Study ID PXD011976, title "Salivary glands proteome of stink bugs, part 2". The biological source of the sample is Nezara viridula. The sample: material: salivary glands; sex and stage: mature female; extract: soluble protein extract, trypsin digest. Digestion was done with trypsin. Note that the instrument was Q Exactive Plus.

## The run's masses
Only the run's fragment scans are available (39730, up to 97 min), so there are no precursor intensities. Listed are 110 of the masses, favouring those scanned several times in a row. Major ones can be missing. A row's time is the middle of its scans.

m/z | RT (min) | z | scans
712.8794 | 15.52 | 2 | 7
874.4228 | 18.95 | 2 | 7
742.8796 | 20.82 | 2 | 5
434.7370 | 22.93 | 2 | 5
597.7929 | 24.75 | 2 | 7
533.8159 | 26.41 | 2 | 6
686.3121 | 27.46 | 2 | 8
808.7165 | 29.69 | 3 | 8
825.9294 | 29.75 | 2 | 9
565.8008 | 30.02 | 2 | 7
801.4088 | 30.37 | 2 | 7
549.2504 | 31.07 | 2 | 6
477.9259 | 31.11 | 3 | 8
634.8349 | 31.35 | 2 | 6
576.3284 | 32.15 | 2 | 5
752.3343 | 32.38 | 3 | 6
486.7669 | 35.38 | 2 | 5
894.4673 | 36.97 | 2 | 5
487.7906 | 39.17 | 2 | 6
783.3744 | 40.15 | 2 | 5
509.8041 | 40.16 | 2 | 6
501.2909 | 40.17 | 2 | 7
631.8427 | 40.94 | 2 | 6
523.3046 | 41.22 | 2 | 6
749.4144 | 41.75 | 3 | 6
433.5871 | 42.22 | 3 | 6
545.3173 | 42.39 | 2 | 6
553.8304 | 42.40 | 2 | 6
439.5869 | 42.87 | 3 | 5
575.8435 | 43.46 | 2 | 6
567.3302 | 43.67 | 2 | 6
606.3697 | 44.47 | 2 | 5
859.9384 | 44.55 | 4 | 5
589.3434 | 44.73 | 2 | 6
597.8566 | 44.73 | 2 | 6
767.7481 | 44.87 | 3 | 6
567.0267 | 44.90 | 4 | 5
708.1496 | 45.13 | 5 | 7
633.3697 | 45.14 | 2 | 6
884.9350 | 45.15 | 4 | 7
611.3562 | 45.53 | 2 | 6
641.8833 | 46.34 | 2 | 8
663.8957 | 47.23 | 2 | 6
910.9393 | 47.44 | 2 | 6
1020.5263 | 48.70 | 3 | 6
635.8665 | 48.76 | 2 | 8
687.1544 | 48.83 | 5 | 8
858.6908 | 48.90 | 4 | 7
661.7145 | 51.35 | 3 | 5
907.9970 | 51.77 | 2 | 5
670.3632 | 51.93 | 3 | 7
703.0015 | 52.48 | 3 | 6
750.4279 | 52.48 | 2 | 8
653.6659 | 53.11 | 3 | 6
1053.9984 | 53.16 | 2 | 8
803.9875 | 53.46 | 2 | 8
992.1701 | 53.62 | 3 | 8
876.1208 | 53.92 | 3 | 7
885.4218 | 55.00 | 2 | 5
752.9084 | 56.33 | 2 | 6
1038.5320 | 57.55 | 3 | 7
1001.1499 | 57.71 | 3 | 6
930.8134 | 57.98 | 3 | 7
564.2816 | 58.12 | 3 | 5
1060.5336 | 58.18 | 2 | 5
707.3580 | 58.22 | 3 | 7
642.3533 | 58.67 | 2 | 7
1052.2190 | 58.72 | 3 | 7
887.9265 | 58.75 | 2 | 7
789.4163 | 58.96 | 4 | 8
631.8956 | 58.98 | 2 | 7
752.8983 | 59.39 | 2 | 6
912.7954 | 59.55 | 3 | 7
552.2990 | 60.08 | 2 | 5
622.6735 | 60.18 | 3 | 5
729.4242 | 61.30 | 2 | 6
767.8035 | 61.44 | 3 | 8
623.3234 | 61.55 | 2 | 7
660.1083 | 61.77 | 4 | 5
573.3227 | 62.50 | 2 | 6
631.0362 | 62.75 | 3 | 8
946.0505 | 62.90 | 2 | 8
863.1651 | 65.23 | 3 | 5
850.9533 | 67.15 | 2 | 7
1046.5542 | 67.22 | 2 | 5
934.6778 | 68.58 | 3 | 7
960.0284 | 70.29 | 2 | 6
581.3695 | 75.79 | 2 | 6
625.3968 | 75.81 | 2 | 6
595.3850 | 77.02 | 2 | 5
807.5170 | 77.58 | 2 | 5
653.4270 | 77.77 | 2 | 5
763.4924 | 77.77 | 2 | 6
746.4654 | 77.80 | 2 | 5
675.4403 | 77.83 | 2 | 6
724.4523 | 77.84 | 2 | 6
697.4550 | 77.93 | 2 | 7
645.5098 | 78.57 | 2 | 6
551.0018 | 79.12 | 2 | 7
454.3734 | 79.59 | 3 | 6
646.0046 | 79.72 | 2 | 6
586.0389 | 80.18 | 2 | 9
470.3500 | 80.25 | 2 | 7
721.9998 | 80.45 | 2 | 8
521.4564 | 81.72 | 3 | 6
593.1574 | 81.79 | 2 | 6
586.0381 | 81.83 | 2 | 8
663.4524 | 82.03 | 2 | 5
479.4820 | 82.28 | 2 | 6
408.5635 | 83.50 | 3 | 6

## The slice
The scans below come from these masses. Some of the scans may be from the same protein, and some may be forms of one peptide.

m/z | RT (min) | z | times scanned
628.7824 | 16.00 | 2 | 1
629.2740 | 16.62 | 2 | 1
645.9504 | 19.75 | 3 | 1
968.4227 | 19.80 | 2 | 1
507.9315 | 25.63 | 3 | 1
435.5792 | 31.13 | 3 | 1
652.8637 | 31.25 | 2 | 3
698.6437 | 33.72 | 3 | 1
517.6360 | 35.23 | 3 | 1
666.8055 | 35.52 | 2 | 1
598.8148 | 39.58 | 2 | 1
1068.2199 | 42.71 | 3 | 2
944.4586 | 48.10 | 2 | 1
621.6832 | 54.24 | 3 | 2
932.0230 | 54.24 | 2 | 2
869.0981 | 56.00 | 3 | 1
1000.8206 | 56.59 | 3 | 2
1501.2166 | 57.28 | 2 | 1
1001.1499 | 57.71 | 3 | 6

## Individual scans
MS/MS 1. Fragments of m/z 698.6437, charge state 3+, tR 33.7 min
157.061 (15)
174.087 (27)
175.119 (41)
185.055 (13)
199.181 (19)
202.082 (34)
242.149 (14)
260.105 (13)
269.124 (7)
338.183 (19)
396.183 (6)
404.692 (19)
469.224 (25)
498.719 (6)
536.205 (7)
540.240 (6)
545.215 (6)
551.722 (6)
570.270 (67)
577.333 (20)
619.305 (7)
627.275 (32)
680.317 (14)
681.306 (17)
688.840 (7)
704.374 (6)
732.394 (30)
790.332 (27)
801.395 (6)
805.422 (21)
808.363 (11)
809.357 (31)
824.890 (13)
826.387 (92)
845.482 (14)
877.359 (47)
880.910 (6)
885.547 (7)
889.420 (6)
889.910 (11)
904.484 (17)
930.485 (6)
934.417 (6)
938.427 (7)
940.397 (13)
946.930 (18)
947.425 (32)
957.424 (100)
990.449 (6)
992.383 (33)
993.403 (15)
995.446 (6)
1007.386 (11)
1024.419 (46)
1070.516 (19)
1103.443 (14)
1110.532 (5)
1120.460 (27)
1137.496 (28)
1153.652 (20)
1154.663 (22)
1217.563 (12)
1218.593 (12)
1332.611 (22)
Peak assignments:
y_1 +R 175.119
y_2 +Y 338.183
y_3 +M 469.224
y_4 +T 570.270
y_6 +QQ 826.387
y_7 +M 957.424
y_8 +I 1070.516
y_9 +F 1217.563
y_10 +D 1332.611
y_13++ +STK 824.890
y_14++ +E 889.420
y_15++ +D 946.930
y_16++ +S 990.449
b_2 +NS 202.082
b_8 877.359
b_9 +F 1024.419
b_10 +I 1137.496
y_5-H2O 680.317
y_5-NH3 681.306
y_6-H2O 808.363
y_6-NH3 809.357
y_6-H2O++ 404.692
y_7-NH3 940.397
y_14-NH3++ 880.910
y_15-NH3++ 938.427
b_2-NH3 185.055
b_9-NH3 1007.386
b_10-NH3 1120.460
a_2 174.087
int. MQ 260.105
y_15++ 13C 947.425
Best candidate: NSDESTKDFIMQQTMYR
Probability correct: 99%
Another precursor seems to contribute: LLKDDFLQQNSYSSYDR, charge 3, m/z 698.00; its peaks: y_4 540.240, y_5 627.275, b_6 732.394, y_6 790.332, b_7 845.482

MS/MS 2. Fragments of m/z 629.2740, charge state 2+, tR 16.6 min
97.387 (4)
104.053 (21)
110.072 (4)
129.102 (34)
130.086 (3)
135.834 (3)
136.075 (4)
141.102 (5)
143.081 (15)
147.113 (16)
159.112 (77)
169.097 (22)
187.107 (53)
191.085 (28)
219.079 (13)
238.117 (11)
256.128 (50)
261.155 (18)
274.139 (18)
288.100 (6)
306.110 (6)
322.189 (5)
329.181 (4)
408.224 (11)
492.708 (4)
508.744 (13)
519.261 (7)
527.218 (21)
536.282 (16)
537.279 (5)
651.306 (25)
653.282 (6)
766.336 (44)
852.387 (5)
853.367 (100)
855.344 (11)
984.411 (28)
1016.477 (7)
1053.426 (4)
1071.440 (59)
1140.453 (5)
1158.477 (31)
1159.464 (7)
Peak assignments:
y_1 +K 147.113
y_2 +N 261.155
y_3 +F 408.224
y_4 +Q 536.282
y_5 +D 651.306
y_6 +N(+0.98) 766.336
y_7 +S 853.367
y_8 +M 984.411
y_8++ 492.708
y_9 +S 1071.440
y_10 +S 1158.477
b_2 +VS 187.107
b_3 +S 274.139
y_1-H2O 129.102
y_1-NH3 130.086
y_4-NH3 519.261
y_9-H2O 1053.426
y_9-H2O++ 527.218
y_10-H2O 1140.453
b_2-H2O 169.097
b_3-H2O 256.128
a_2 159.112
int. SM-CO 191.085
int. SM 219.079
int. SSM-H2O 288.100
int. SSM 306.110
imm M 104.053
Best candidate: VSSMSN(+0.98)DQFNK
Probability correct: 99%

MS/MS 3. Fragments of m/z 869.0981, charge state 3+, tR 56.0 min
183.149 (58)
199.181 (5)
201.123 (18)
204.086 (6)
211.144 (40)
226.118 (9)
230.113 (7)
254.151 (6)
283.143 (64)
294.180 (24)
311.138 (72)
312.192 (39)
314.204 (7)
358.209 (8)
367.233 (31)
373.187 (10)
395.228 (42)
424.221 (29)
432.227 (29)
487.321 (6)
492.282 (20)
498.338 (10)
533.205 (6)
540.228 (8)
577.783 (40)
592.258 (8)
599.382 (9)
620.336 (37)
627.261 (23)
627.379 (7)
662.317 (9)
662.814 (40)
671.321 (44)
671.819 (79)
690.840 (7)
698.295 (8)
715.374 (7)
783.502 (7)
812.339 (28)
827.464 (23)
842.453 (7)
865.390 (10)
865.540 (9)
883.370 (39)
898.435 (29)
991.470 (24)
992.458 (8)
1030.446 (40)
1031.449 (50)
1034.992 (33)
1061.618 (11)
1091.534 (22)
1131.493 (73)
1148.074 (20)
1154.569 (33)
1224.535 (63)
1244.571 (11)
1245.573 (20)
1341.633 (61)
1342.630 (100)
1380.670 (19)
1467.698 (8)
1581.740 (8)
Peak assignments:
y_4 432.227
y_5 +C(+57.02) 592.258
y_8 +ATT 865.390
y_11 +PFD 1224.535
y_14 +TQK 1581.740
y_16++ +TL 898.435
y_17++ +W 991.470
y_18++ +S 1034.992
y_19++ +L 1091.534
y_20++ +L 1148.074
b_2 +YF 311.138
b_3 +L 424.221
a_2 283.143
int. LLS 314.204
int. TQK 358.209
Best candidate: YFLLSWTLTQKPFDATTC(+57.02)PMGK
Probability correct: 90%

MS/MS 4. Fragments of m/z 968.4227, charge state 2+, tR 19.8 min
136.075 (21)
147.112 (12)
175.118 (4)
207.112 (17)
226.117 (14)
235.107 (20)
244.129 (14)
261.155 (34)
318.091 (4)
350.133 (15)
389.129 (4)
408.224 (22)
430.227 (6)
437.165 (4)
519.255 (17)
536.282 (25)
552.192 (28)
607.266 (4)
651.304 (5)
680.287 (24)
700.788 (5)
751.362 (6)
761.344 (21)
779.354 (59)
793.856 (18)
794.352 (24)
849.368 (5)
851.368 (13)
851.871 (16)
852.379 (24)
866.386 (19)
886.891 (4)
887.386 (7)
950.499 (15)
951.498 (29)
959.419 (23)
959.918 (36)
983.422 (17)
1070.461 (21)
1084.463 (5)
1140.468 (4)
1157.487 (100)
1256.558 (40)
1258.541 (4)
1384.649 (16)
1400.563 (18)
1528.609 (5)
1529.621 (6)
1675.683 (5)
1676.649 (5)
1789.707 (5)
Compared with scan 2, the neutral mass is about 678.30 Da heavier. Shared peaks include scan 2's y_1, y_2, y_3, y_4 and y_5.
Peak assignments:
y_1 +K 147.112
y_2 +N 261.155
y_3 +F 408.224
y_4 +Q 536.282
y_5 +D 651.304
y_7 +SN 852.379
y_8 +M 983.422
y_9 +S 1070.461
y_10 +S 1157.487
y_11 +V 1256.558
y_12 +K 1384.649
y_14++ +SD 793.856
y_15++ +D 851.368
y_16++ +A 886.891
b_2 +YA 235.107
b_3 +D 350.133
b_4 +S 437.165
b_5 +D 552.192
b_6 +K 680.287
b_7 +V 779.354
b_8 +S 866.386
b_10 +SM 1084.463
b_13 +SND 1400.563
b_13++ 700.788
b_14 +Q 1528.609
b_15 +F 1675.683
y_2-NH3 244.129
y_4-NH3 519.255
y_10-NH3 1140.468
b_7-H2O 761.344
b_8-NH3 849.368
a_2 207.112
a_7 751.362
p-H2O++ 959.419
int. DSD 318.091
int. ADSD 389.129
int. SDKV 430.227
imm Y 136.075
y_14++ 13C 794.352
y_15++ 13C 851.871
y_16++ 13C 887.386
p-H2O++ 13C 959.918
b_14 13C 1529.621
Best candidate: YADSDKVSSMSNDQFNK
Probability correct: 99%

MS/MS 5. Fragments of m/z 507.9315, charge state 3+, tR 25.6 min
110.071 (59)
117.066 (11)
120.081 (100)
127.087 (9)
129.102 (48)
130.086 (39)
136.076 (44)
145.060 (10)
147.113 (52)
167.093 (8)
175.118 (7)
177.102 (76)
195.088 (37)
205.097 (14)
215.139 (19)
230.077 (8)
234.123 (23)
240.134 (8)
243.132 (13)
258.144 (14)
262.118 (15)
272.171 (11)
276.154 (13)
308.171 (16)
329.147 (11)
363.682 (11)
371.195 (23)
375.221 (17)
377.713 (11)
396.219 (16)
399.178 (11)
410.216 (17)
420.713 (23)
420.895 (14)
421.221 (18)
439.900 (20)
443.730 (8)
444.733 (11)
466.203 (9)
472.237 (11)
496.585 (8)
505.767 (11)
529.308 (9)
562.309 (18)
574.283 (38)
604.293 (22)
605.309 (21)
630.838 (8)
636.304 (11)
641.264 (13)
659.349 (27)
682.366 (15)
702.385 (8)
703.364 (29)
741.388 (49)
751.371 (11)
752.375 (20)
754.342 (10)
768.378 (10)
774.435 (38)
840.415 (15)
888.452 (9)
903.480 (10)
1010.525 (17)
Peak assignments:
y_1 +K 147.113
y_2 +E 276.154
y_3 +V 375.221
y_5 +ND 604.293
y_6 +V 703.364
y_7 +H 840.415
y_7++ 420.713
y_9 +GI 1010.525
y_9++ 505.767
y_10++ +I 562.309
y_11++ +H 630.838
y_11+++ 420.895
y_12++ +G 659.349
y_12+++ 439.900
b_2 +GF 205.097
b_3 +G 262.118
b_4 +H 399.178
b_7 +IGI 682.366
b_8++ +H 410.216
b_11++ +VND 574.283
y_1-H2O 129.102
y_1-NH3 130.086
y_2-H2O 258.144
y_4-H2O 472.237
a_2 177.102
a_3 234.123
int. GH-CO 167.093
int. GH 195.088
int. ND 230.077
int. GHI 308.171
int. VND 329.147
int. HVND 466.203
imm H 110.071
imm F 120.081
Best candidate: GFGHIGIHVNDVEK
Probability correct: 99%

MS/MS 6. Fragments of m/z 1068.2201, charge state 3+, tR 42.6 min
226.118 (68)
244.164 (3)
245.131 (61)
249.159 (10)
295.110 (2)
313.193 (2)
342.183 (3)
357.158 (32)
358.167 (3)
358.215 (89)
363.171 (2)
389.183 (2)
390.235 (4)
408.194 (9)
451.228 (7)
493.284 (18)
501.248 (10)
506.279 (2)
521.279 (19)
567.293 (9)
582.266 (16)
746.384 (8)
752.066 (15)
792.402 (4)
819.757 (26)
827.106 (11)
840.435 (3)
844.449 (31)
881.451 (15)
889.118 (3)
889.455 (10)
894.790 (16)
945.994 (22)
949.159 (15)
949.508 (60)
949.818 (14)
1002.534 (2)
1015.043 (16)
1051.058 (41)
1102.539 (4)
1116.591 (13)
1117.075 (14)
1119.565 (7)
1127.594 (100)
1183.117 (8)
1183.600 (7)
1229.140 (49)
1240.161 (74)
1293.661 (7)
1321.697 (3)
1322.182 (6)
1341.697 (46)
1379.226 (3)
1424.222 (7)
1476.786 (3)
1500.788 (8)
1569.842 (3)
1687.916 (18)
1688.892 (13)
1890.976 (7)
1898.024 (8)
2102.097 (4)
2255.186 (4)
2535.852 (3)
Peak assignments: no assignments
Best candidate: no peptide assigned

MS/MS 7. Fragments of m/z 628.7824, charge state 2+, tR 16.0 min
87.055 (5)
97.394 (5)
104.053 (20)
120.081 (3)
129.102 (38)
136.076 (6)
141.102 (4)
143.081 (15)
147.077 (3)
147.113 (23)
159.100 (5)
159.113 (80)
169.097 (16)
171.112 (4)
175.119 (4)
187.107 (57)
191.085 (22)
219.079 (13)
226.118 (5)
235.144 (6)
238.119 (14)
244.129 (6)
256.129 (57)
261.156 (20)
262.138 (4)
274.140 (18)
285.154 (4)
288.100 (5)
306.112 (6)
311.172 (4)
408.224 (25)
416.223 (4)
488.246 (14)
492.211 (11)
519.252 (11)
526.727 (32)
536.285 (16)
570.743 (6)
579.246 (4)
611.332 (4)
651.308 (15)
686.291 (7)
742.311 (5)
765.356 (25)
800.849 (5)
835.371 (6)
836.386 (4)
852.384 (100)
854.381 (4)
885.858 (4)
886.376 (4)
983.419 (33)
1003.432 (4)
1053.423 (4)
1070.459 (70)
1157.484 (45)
Compared with scan 2, this peptide measures about 0.98 Da lighter. The peaks in common include scan 2's b_2, b_3, y_1, y_2, y_3, y_4 and y_5. Moved by the same mass: scan 2's y_6 to 765.356, y_7 to 852.384, y_8 to 983.419, y_9 to 1070.459, y_10 to 1157.484.
Peak assignments:
y_1 +K 147.113
y_2 +N 261.156
y_3 +F 408.224
y_4 +Q 536.285
y_5 +D 651.308
y_6 +N 765.356
y_7 +S 852.384
y_8 +M 983.419
y_9 +S 1070.459
y_10 +S 1157.484
y_10++ 579.246
b_2 +VS 187.107
b_3 +S 274.140
b_5 +MS 492.211
y_1-H2O 129.102
y_2-NH3 244.129
y_4-NH3 519.252
y_9-NH3 1053.423
y_9-H2O++ 526.727
y_10-NH3++ 570.743
b_2-H2O 169.097
b_3-H2O 256.129
a_2 159.113
int. SM-CO 191.085
int. SM 219.079
int. SSM-H2O 288.100
int. SSM 306.112
imm N 87.055
imm M 104.053
imm F 120.081
Best candidate: VSSMSNDQFNK
Probability correct: 99%

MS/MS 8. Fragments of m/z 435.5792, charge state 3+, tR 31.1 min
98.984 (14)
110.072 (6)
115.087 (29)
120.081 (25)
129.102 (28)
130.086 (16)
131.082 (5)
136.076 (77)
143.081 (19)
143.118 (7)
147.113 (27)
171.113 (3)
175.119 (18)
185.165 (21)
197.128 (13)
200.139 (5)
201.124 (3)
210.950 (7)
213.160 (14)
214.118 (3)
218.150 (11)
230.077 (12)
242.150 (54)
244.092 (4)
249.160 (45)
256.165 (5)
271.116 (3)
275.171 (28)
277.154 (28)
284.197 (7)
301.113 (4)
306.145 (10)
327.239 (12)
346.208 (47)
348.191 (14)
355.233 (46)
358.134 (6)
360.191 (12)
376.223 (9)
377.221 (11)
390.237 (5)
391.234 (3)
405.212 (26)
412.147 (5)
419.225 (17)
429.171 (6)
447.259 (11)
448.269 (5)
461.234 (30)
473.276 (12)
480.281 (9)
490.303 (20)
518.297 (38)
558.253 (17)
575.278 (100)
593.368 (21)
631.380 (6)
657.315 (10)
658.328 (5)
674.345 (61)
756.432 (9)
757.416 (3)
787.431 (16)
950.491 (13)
Peak assignments:
y_1 +K 147.113
y_2 +A 218.150
y_3 +G 275.171
y_4 +A 346.208
y_5 +D 461.234
y_6 +N 575.278
y_7 +V 674.345
y_8 +I 787.431
y_9 +Y 950.491
b_2 +AA 143.081
b_3 +V 242.150
b_4 +I 355.233
b_5 +Y 518.297
b_6 +I 631.380
y_1-H2O 129.102
y_1-NH3 130.086
y_2-H2O 200.139
y_2-NH3 201.124
y_6-NH3 558.253
y_7-NH3 657.315
a_2 115.087
a_4 327.239
a_5 490.303
int. AV-CO 143.118
int. AV 171.113
int. VI-CO 185.165
int. VI 213.160
int. VN 214.118
int. ND 230.077
int. DAG 244.092
int. IY-CO 249.160
int. IY 277.154
int. AVI 284.197
int. NDA 301.113
int. NDAG 358.134
int. VIY 376.223
int. IYI 390.237
int. AVIY 447.259
imm Y 136.076
Best candidate: AAVIYIVNDAGAK
Probability correct: 99%

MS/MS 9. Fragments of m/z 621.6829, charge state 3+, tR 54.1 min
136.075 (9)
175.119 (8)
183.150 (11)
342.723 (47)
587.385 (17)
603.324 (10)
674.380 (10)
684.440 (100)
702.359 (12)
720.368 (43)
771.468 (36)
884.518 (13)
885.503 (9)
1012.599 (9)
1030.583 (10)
Peak assignments:
y_1 +R 175.119
y_5 587.385
y_6 +P 684.440
y_6++ 342.723
y_7 +S 771.468
y_10 +TSA 1030.583
b_6 720.368
b_6-H2O 702.359
a_2 183.150
Best candidate: LPFFNTITSASPTVLVR
Probability correct: 90%

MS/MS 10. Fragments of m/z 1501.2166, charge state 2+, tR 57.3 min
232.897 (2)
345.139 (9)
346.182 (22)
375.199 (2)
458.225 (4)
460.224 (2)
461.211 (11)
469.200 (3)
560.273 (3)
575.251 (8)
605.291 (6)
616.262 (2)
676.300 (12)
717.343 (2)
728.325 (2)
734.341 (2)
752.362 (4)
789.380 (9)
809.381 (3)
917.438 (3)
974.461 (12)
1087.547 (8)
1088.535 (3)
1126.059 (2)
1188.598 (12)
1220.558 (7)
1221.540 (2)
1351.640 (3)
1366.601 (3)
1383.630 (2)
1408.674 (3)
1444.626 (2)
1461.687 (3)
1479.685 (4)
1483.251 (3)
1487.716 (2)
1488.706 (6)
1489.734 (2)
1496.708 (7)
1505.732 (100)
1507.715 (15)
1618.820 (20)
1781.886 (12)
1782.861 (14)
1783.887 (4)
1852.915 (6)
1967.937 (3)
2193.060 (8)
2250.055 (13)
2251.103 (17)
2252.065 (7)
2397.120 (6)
Peak assignments:
y_3 +GNR 346.182
y_4 +N(+0.98) 461.211
y_5 +N 575.251
y_6 +T 676.300
y_7 +L 789.380
y_8 +Q 917.438
y_9 +G 974.461
y_10 +L 1087.547
y_11 +T 1188.598
y_12 +Y 1351.640
y_13 +G 1408.674
y_14 +P 1505.732
y_15 +L 1618.820
y_16 +Y 1781.886
y_17 +A 1852.915
y_20 +PEN 2193.060
y_21 +G 2250.055
y_22 +F 2397.120
b_3 +TEN 345.139
b_4 +L 458.225
b_5 +F 605.291
b_6 +F 752.362
b_7 +G 809.381
b_11 1220.558
b_12 +Y 1383.630
b_13 +L 1496.708
y_14-H2O 1487.716
y_14-NH3 1488.706
y_20-NH3++ 1088.535
b_6-H2O 734.341
b_12-NH3 1366.601
b_13-NH3 1479.685
int. NLF 375.199
Best candidate: TENLFFGPENAYLPGYTLGQLTNN(+0.98)GNR
Probability correct: 95%

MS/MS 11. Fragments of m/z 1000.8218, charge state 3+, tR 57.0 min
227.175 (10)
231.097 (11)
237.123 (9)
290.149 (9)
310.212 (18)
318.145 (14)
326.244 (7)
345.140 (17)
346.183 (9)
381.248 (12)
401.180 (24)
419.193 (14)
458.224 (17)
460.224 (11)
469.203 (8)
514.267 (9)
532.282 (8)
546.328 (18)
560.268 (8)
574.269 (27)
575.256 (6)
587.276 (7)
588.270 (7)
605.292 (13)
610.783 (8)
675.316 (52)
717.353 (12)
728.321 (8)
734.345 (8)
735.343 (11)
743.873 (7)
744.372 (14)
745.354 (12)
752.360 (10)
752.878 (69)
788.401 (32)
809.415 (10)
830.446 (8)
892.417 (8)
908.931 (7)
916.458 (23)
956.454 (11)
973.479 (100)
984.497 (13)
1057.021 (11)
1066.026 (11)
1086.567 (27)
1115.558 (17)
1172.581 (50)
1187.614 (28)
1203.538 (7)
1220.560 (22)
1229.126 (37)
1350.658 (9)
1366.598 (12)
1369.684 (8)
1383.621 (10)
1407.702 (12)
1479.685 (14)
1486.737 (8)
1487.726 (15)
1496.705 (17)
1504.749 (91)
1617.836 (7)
Against scan 10, the neutral mass is about 0.98 Da lighter. The peaks in common include scan 10's b_3, b_4, b_5, b_6, b_11, b_12, b_13 and y_3. Moved by the same mass: that scan's y_4 to 460.224, y_5 to 574.269, y_6 to 675.316, y_7 to 788.401, y_8 to 916.458.
Peak assignments:
y_3 +GNR 346.183
y_4 +N 460.224
y_5 +N 574.269
y_6 +T 675.316
y_7 +L 788.401
y_8 +Q 916.458
y_9 +G 973.479
y_10 +L 1086.567
y_11 +T 1187.614
y_13 +GY 1407.702
y_14 +P 1504.749
y_14++ 752.878
y_15 +L 1617.836
y_15++ 809.415
b_2 +TE 231.097
b_3 +N 345.140
b_4 +L 458.224
b_5 +F 605.292
b_6 +F 752.360
b_11 1220.560
b_12 +Y 1383.621
b_13 +L 1496.705
y_9-NH3 956.454
y_14-H2O 1486.737
y_14-NH3 1487.726
y_14-H2O++ 743.873
y_14-NH3++ 744.372
b_5-H2O 587.276
b_5-NH3 588.270
b_6-H2O 734.345
b_11-NH3 1203.538
b_12-NH3 1366.598
b_13-NH3 1479.685
int. PGY 318.145
int. PGYT 419.193
Best candidate: TENLFFGPENAYLPGYTLGQLTNNGNR
Probability correct: 99%

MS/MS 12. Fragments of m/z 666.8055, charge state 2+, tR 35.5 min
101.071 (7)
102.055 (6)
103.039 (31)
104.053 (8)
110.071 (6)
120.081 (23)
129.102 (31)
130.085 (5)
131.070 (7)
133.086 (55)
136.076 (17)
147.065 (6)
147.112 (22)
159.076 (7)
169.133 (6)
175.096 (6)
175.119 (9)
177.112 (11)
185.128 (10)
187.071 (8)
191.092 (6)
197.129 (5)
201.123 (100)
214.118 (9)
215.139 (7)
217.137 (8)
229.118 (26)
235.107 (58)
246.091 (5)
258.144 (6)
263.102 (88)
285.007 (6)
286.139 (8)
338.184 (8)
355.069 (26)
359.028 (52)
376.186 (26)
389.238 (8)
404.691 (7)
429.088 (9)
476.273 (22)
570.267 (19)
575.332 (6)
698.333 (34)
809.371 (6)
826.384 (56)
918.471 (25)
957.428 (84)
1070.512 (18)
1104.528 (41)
Relative to scan 1, the neutral mass is about 761.31 Da lighter. The peaks in common include scan 1's y_1, y_2, y_4, y_6, y_7 and y_8. Moved by the same mass: that scan's b_9 to 263.102 (b_2 here), b_10 to 376.186 (b_3 here).
Peak assignments:
y_1 +R 175.119
y_2 +Y 338.184
y_4 +TM 570.267
y_5 +Q 698.333
y_6 +Q 826.384
y_7 +M 957.428
y_8 +I 1070.512
b_2 +DF 263.102
b_3 +I 376.186
y_6-H2O++ 404.691
a_2 235.107
imm Q 101.071
imm M 104.053
imm F 120.081
imm Y 136.076
Best candidate: DFIMQQTMYR
Probability correct: 99%

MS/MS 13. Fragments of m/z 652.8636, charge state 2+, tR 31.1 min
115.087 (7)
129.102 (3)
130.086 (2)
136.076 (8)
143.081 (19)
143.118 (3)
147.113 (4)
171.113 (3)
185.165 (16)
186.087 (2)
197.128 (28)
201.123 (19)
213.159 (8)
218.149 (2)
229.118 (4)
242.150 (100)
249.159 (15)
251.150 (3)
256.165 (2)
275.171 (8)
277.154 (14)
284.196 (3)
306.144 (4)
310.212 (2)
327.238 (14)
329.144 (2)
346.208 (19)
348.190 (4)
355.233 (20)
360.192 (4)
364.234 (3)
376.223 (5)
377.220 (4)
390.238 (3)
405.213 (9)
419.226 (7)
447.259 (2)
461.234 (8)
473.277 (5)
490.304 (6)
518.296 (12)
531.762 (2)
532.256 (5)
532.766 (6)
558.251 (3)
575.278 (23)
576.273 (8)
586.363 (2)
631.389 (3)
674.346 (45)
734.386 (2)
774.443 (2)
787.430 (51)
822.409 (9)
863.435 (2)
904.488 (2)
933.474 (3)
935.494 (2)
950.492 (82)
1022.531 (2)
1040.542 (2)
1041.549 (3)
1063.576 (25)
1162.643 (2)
The same neutral mass as scan 8, at another charge and at about the same time. Shared peaks include scan 8's y_2, y_3, y_4, y_5, y_6, y_7, y_8 and y_9.
Peak assignments:
y_1 +K 147.113
y_2 +A 218.149
y_3 +G 275.171
y_4 +A 346.208
y_5 +D 461.234
y_6 +N 575.278
y_7 +V 674.346
y_8 +I 787.430
y_9 +Y 950.492
y_10 +I 1063.576
y_11 +V 1162.643
b_2 +AA 143.081
b_3 +V 242.150
b_4 +I 355.233
b_5 +Y 518.296
y_1-H2O 129.102
y_1-NH3 130.086
y_2-NH3 201.123
y_6-NH3 558.251
y_9-NH3 933.474
a_2 115.087
a_4 327.238
a_5 490.304
int. AV-CO 143.118
int. AV 171.113
int. VI-CO 185.165
int. VI 213.159
int. IY-CO 249.159
int. IY 277.154
int. AVI 284.196
int. VND 329.144
int. VIY 376.223
int. IYI 390.238
int. AVIY 447.259
imm Y 136.076
Best candidate: AAVIYIVNDAGAK
Probability correct: 99%

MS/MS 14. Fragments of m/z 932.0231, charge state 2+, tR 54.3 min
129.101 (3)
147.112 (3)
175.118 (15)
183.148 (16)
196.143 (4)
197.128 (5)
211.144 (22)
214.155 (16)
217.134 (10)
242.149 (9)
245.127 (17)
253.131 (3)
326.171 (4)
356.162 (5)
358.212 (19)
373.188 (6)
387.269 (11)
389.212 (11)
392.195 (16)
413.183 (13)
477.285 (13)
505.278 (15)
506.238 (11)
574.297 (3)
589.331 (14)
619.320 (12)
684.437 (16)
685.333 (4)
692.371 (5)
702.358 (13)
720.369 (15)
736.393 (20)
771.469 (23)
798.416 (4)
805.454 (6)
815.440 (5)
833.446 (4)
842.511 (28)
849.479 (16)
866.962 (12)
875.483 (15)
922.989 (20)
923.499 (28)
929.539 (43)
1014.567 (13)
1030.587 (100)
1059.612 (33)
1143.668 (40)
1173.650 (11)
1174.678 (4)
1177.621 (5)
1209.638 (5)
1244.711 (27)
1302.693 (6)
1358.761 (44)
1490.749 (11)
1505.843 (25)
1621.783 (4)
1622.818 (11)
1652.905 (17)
The same neutral mass as scan 9, at another charge and at about the same time. Shared peaks include that scan's b_6, y_1, y_6, y_7 and y_10.
Peak assignments:
y_1 +R 175.118
y_3 +LV 387.269
y_6 +PTV 684.437
y_7 +S 771.469
y_8 +A 842.511
y_9 +S 929.539
y_10 +T 1030.587
y_11 +I 1143.668
y_12 +T 1244.711
y_13 +N 1358.761
y_14 +F 1505.843
y_15 +F 1652.905
y_16++ +P 875.483
b_2 +LP 211.144
b_3 +F 358.212
b_4 +F 505.278
b_5 +N 619.320
b_6 +T 720.369
b_7 +I 833.446
y_16-NH3++ 866.962
b_6-H2O 702.358
b_7-H2O 815.440
a_2 183.148
a_4 477.285
a_6 692.371
a_7 805.454
p-NH3++ 923.499
int. PF-CO 217.134
int. PF 245.127
int. PFF 392.195
int. PFFN 506.238
Best candidate: LPFFNTITSASPTVLVR
Probability correct: 99%

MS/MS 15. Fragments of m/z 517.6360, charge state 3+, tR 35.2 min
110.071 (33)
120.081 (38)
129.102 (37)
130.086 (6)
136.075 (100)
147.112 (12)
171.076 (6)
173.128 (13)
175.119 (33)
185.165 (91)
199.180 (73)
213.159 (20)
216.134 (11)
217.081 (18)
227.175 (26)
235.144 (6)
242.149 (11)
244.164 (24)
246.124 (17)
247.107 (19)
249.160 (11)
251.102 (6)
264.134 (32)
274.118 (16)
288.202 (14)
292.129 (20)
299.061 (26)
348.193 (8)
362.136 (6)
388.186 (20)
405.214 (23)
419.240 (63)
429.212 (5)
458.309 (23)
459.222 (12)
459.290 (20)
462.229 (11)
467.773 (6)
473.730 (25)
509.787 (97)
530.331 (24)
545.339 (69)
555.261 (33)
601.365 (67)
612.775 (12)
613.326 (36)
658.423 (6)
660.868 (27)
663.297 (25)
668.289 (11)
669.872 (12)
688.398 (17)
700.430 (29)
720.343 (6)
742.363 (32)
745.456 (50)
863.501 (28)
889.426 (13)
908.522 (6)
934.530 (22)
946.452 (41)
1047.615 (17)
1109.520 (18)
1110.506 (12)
Peak assignments:
y_1 +K 147.112
y_2 +P 244.164
y_4 +SK 459.290
y_5 +A 530.331
y_6 +A 601.365
y_7 +V 700.430
y_8 +Y 863.501
y_9 +A 934.530
y_9++ 467.773
y_10 +L 1047.615
y_12++ +QY 669.872
b_2 +VI 213.159
b_6 688.398
y_1-H2O 129.102
y_1-NH3 130.086
y_12-H2O++ 660.868
a_2 185.165
int. VAA 242.149
int. YLA 348.193
int. IQY 405.214
imm Y 136.075
Best candidate: VIQYLAYVAASKPK
Probability correct: 99%
Another precursor seems to contribute: ILTDYGFEGHPFR, charge 3, m/z 517.93; its peaks: y_1 175.119, b_2 227.175, y_3 419.240, y_6 742.363, y_7 889.426, y_8 946.452

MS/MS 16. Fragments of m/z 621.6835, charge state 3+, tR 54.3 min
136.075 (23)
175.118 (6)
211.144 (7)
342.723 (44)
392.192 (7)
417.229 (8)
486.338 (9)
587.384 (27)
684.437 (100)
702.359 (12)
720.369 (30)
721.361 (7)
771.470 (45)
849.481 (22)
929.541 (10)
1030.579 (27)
Same precursor as scan 9 and at about the same time. Shared peaks include that scan's b_6, y_1, y_5, y_6, y_6++, y_7 and y_10.
Peak assignments:
y_1 +R 175.118
y_4 +VLV 486.338
y_5 +T 587.384
y_6 +P 684.437
y_6++ 342.723
y_7 +S 771.470
y_9 +SA 929.541
y_10 +T 1030.579
b_2 +LP 211.144
b_6 720.369
b_6-H2O 702.359
int. PFF 392.192
Best candidate: LPFFNTITSASPTVLVR
Probability correct: 99%

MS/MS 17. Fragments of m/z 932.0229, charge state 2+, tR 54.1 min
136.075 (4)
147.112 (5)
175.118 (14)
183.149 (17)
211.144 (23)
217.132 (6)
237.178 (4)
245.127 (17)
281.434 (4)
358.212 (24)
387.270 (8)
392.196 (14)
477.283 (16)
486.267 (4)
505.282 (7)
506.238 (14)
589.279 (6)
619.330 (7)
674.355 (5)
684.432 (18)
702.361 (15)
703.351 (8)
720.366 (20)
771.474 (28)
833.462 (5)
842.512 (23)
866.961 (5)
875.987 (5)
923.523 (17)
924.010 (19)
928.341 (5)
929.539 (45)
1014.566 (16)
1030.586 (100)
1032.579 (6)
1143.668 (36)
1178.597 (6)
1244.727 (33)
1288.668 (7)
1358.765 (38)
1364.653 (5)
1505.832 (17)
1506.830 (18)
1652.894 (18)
The same precursor as scan 14 and at about the same time. Shared peaks include scan 14's y_8, y_9, y_10, y_11, y_12, y_13, y_14 and y_15.
Peak assignments:
y_1 +R 175.118
y_3 +LV 387.270
y_6 +PTV 684.432
y_7 +S 771.474
y_8 +A 842.512
y_9 +S 929.539
y_10 +T 1030.586
y_11 +I 1143.668
y_12 +T 1244.727
y_13 +N 1358.765
y_14 +F 1505.832
y_15 +F 1652.894
b_2 +LP 211.144
b_3 +F 358.212
b_4 +F 505.282
b_5 +N 619.330
b_6 +T 720.366
b_7 +I 833.462
y_16-NH3++ 866.961
b_6-H2O 702.361
b_6-NH3 703.351
a_2 183.149
a_4 477.283
p-NH3++ 923.523
int. PF-CO 217.132
int. PF 245.127
int. PFF 392.196
int. PFFN 506.238
y_14 13C 1506.830
Best candidate: LPFFNTITSASPTVLVR
Probability correct: 99%

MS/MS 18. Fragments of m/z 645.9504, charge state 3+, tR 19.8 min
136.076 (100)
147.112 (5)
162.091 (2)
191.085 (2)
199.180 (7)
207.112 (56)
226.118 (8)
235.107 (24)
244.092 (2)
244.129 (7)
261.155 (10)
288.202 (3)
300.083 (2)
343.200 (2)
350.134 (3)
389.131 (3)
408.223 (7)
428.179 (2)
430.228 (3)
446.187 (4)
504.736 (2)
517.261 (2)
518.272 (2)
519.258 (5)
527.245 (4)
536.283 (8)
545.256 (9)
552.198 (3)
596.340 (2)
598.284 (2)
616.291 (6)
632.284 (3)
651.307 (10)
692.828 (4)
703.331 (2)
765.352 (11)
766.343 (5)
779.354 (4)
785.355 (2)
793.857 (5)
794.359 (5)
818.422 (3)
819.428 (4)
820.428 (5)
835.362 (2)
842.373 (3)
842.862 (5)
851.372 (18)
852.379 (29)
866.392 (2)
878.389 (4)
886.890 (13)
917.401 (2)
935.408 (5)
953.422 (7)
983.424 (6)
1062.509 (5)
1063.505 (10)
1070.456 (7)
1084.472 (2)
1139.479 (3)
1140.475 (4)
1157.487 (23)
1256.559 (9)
Same neutral mass as scan 4, in a different charge state and at about the same time. Shared peaks include that scan's y_7, y_8, y_9, y_10, y_11, y_14++, y_15++ and y_16++.
Peak assignments:
y_1 +K 147.112
y_2 +N 261.155
y_3 +F 408.223
y_4 +Q 536.283
y_5 +D 651.307
y_6 +N 765.352
y_7 +S 852.379
y_8 +M 983.424
y_9 +S 1070.456
y_10 +S 1157.487
y_11 +V 1256.559
y_12++ +K 692.828
y_14++ +SD 793.857
y_15++ +D 851.372
y_16++ +A 886.890
b_2 +YA 235.107
b_3 +D 350.134
b_5 +SD 552.198
b_7 +KV 779.354
b_8 +S 866.392
b_9 +S 953.422
y_2-NH3 244.129
y_4-H2O 518.272
y_4-NH3 519.258
y_7-NH3 835.362
y_10-H2O 1139.479
y_15-H2O++ 842.373
y_15-NH3++ 842.862
b_9-H2O 935.408
a_2 207.112
int. DQ 244.092
int. ADSD 389.131
int. SDKV 430.228
int. DSDK 446.187
imm Y 136.076
y_14++ 13C 794.359
Best candidate: YADSDKVSSMSNDQFNK
Probability correct: 99%

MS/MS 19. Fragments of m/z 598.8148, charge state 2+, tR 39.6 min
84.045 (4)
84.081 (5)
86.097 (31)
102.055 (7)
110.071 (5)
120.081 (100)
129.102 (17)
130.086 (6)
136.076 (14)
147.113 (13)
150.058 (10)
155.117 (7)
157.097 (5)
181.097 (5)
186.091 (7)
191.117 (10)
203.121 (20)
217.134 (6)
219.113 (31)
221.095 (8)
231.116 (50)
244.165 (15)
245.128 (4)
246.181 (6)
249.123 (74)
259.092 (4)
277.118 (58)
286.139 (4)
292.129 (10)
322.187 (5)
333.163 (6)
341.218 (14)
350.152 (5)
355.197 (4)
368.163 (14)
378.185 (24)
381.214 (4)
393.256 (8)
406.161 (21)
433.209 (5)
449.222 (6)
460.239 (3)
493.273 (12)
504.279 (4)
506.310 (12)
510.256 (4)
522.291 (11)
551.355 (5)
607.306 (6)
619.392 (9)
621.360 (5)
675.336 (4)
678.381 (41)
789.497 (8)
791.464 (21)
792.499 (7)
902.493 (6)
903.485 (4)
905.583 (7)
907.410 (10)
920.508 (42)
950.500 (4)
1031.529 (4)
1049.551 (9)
Peak assignments:
y_1 +K 147.113
y_2 +V 246.181
y_4 +EF 522.291
y_5 +V 621.360
y_6 +G 678.381
y_7 +L 791.464
y_8 +E 920.508
y_9 +E 1049.551
b_2 +FE 277.118
b_3 +E 406.161
b_6 +LGV 675.336
y_1-H2O 129.102
y_1-NH3 130.086
y_4-H2O 504.279
y_8-H2O 902.493
y_8-NH3 903.485
a_2 249.123
int. GV 157.097
int. EE 259.092
int. GVE 286.139
int. GVEF 433.209
imm E-H2O 84.045
imm K-NH3 84.081
imm L/I 86.097
imm E 102.055
imm F 120.081
Best candidate: FEELGVEFVK
Probability correct: 99%

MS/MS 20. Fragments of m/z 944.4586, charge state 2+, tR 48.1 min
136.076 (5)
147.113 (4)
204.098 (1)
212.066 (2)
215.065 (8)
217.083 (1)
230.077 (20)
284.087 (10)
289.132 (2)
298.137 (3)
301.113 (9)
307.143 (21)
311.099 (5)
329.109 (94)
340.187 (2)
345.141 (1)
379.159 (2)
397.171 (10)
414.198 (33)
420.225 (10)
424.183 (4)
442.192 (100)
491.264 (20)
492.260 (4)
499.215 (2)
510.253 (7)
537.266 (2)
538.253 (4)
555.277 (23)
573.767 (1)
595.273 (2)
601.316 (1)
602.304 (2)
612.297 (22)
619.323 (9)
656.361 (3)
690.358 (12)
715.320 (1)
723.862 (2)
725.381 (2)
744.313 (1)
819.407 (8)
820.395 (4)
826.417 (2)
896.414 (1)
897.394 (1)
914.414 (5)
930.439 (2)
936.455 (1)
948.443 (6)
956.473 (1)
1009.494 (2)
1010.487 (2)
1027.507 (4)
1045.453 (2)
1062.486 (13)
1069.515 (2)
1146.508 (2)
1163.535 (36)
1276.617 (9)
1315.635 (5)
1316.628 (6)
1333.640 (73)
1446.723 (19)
Peak assignments:
y_1 +K 147.113
y_2 +C(+57.02) 307.143
y_3 +L 420.225
y_4 +A 491.264
y_5 +Q 619.323
y_6 +A 690.358
y_7 +E 819.407
y_8 +E 948.443
y_9 +N 1062.486
y_10 +T 1163.535
y_11 +L 1276.617
y_12 +G 1333.640
y_13 +I 1446.723
y_13++ 723.862
b_2 +(+42.01)-GD 215.065
b_3 +N 329.109
b_4 +L 442.192
b_5 +I 555.277
b_6 +G 612.297
b_7 +L 725.381
b_10 +TNE 1069.515
y_2-H2O 289.132
y_8-H2O 930.439
y_9-NH3 1045.453
y_10-NH3 1146.508
y_12-H2O 1315.635
b_3-H2O 311.099
b_4-H2O 424.183
b_5-H2O 537.266
b_5-NH3 538.253
b_6-NH3 595.273
a_3 301.113
a_4 414.198
int. DN 230.077
int. TNE 345.141
y_12-H2O 13C 1316.628
Best candidate: (+42.01)-GDNLIGLTNEEAQALC(+57.02)K
Probability correct: 99%

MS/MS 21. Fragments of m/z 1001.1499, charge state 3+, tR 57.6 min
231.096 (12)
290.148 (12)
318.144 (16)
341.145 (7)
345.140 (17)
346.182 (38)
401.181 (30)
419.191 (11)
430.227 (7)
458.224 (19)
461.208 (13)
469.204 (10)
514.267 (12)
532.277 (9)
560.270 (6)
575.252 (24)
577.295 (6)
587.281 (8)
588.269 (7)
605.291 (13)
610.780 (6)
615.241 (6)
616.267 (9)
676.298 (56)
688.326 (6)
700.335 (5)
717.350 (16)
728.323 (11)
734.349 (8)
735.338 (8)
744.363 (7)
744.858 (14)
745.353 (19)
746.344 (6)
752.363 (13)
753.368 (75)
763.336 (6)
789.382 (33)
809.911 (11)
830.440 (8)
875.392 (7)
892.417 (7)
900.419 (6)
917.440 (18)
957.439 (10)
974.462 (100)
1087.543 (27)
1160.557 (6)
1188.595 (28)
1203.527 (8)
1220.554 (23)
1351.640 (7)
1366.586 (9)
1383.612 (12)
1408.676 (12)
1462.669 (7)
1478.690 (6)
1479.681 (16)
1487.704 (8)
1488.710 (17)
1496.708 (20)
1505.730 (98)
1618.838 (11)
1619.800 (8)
Same neutral mass as scan 10, at another charge and at about the same time. Shared peaks include that scan's y_6, y_7, y_8, y_9, y_10, y_11, y_13 and y_14.
Peak assignments:
y_3 +GNR 346.182
y_4 +N(+0.98) 461.208
y_5 +N 575.252
y_6 +T 676.298
y_7 +L 789.382
y_8 +Q 917.440
y_9 +G 974.462
y_10 +L 1087.543
y_11 +T 1188.595
y_13 +GY 1408.676
y_14 +P 1505.730
y_14++ 753.368
y_15++ +L 809.911
b_2 +TE 231.096
b_3 +N 345.140
b_4 +L 458.224
b_5 +F 605.291
b_6 +F 752.363
b_11 1220.554
b_12 +Y 1383.612
b_13 +L 1496.708
y_8-NH3 900.419
y_9-NH3 957.439
y_14-NH3 1488.710
y_14-H2O++ 744.363
y_14-NH3++ 744.858
b_5-H2O 587.281
b_5-NH3 588.269
b_6-H2O 734.349
b_6-NH3 735.338
b_11-NH3 1203.527
b_12-NH3 1366.586
b_13-H2O 1478.690
b_13-NH3 1479.681
a_4 430.227
a_5 577.295
int. PGY 318.144
int. PEN 341.145
int. PGYT 419.191
int. PGYTL 532.277
int. PENAYL 688.326
y_14-NH3++ 13C 745.353
Best candidate: TENLFFGPENAYLPGYTLGQLTNN(+0.98)GNR
Probability correct: 98%

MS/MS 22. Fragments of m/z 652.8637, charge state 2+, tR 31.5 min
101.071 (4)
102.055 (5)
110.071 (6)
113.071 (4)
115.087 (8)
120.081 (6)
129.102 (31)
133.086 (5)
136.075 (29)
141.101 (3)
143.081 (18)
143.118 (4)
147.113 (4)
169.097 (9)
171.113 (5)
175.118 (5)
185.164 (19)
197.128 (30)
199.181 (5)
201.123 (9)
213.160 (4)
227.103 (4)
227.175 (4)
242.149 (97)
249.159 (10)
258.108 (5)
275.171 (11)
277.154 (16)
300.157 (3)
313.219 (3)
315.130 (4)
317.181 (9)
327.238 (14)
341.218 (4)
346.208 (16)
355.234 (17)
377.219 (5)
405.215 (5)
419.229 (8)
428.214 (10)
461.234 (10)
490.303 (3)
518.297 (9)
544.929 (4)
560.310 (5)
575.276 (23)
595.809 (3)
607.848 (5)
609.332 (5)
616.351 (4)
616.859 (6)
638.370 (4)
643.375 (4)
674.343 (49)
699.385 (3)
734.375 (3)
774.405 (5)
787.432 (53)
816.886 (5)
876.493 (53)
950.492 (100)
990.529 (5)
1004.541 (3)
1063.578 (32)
Same precursor as scan 13 and at about the same time. Shared peaks include scan 13's y_3, y_4, y_5, y_6, y_7, y_8, y_9 and y_10.
Peak assignments:
y_1 +K 147.113
y_3 +GA 275.171
y_4 +A 346.208
y_5 +D 461.234
y_6 +N 575.276
y_7 +V 674.343
y_8 +I 787.432
y_9 +Y 950.492
y_10 +I 1063.578
b_2 +AA 143.081
b_3 +V 242.149
b_4 +I 355.234
b_5 +Y 518.297
y_1-H2O 129.102
y_2-NH3 201.123
a_2 115.087
a_4 327.238
a_5 490.303
int. AV-CO 143.118
int. AV 171.113
int. VI-CO 185.164
int. VI 213.160
int. IY-CO 249.159
int. IY 277.154
int. DAGA 315.130
imm Y 136.075
Best candidate: AAVIYIVNDAGAK
Probability correct: 99%

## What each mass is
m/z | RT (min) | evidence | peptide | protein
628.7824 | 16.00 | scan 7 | VSSMSNDQFNK | Uncharacterized protein (A0A9P0E7K1)
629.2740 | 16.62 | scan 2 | VSSMSN(+0.98)DQFNK | Uncharacterized protein (A0A9P0E7K1)
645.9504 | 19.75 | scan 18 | YADSDKVSSMSNDQFNK | Uncharacterized protein (A0A9P0E7K1)
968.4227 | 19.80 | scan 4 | YADSDKVSSMSNDQFNK | Uncharacterized protein (A0A9P0E7K1)
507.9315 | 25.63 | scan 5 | GFGHIGIHVNDVEK | lactoylglutathione lyase (A0A9P0H5N3)
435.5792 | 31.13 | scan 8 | AAVIYIVNDAGAK | Uncharacterized protein (A0A9P0E7K1)
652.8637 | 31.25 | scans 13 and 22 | AAVIYIVNDAGAK | Uncharacterized protein (A0A9P0E7K1)
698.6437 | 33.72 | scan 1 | NSDESTKDFIMQQTMYR | lactoylglutathione lyase (A0A9P0H5N3)
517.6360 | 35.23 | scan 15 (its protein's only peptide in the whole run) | VIQYLAYVAASKPK | Myosin motor domain-containing protein (A0A9P0EFE1) (rests on one peptide)
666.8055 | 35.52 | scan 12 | DFIMQQTMYR | lactoylglutathione lyase (A0A9P0H5N3)
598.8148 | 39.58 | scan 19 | FEELGVEFVK | lactoylglutathione lyase (A0A9P0H5N3)
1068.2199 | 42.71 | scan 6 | not assigned | -
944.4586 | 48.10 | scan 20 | (+42.01)-GDNLIGLTNEEAQALC(+57.02)K | lactoylglutathione lyase (A0A9P0H5N3)
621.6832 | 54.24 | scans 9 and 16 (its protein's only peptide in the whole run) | LPFFNTITSASPTVLVR | Transmembrane protein 11, mitochondrial (A0A9P0MR65) (rests on one peptide)
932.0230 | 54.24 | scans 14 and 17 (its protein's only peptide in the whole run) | LPFFNTITSASPTVLVR | Transmembrane protein 11, mitochondrial (A0A9P0MR65) (rests on one peptide)
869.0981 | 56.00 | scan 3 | YFLLSWTLTQKPFDATTC(+57.02)PMGK | Uncharacterized protein (A0A9P0E7K1)
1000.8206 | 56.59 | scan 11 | TENLFFGPENAYLPGYTLGQLTNNGNR | Uncharacterized protein (A0A9P0E7K1)
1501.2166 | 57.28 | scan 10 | TENLFFGPENAYLPGYTLGQLTNN(+0.98)GNR | Uncharacterized protein (A0A9P0E7K1)
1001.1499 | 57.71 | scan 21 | TENLFFGPENAYLPGYTLGQLTNN(+0.98)GNR | Uncharacterized protein (A0A9P0E7K1)

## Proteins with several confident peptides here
- Scans 1, 5, 12, 19 and 20: 5 peptides of lactoylglutathione lyase (NEZAVI_LOCUS6041, A0A9P0H5N3). These scans cover residues 2-35, 121-134 and 139-148 of its 182 residues.
- Scans 2, 3, 4, 7, 8, 10, 11, 13, 18, 21 and 22: 5 peptides of Uncharacterized protein (NEZAVI_LOCUS3164, A0A9P0E7K1). These scans cover residues 172-211, 232-248 and 257-278 of its 341 residues.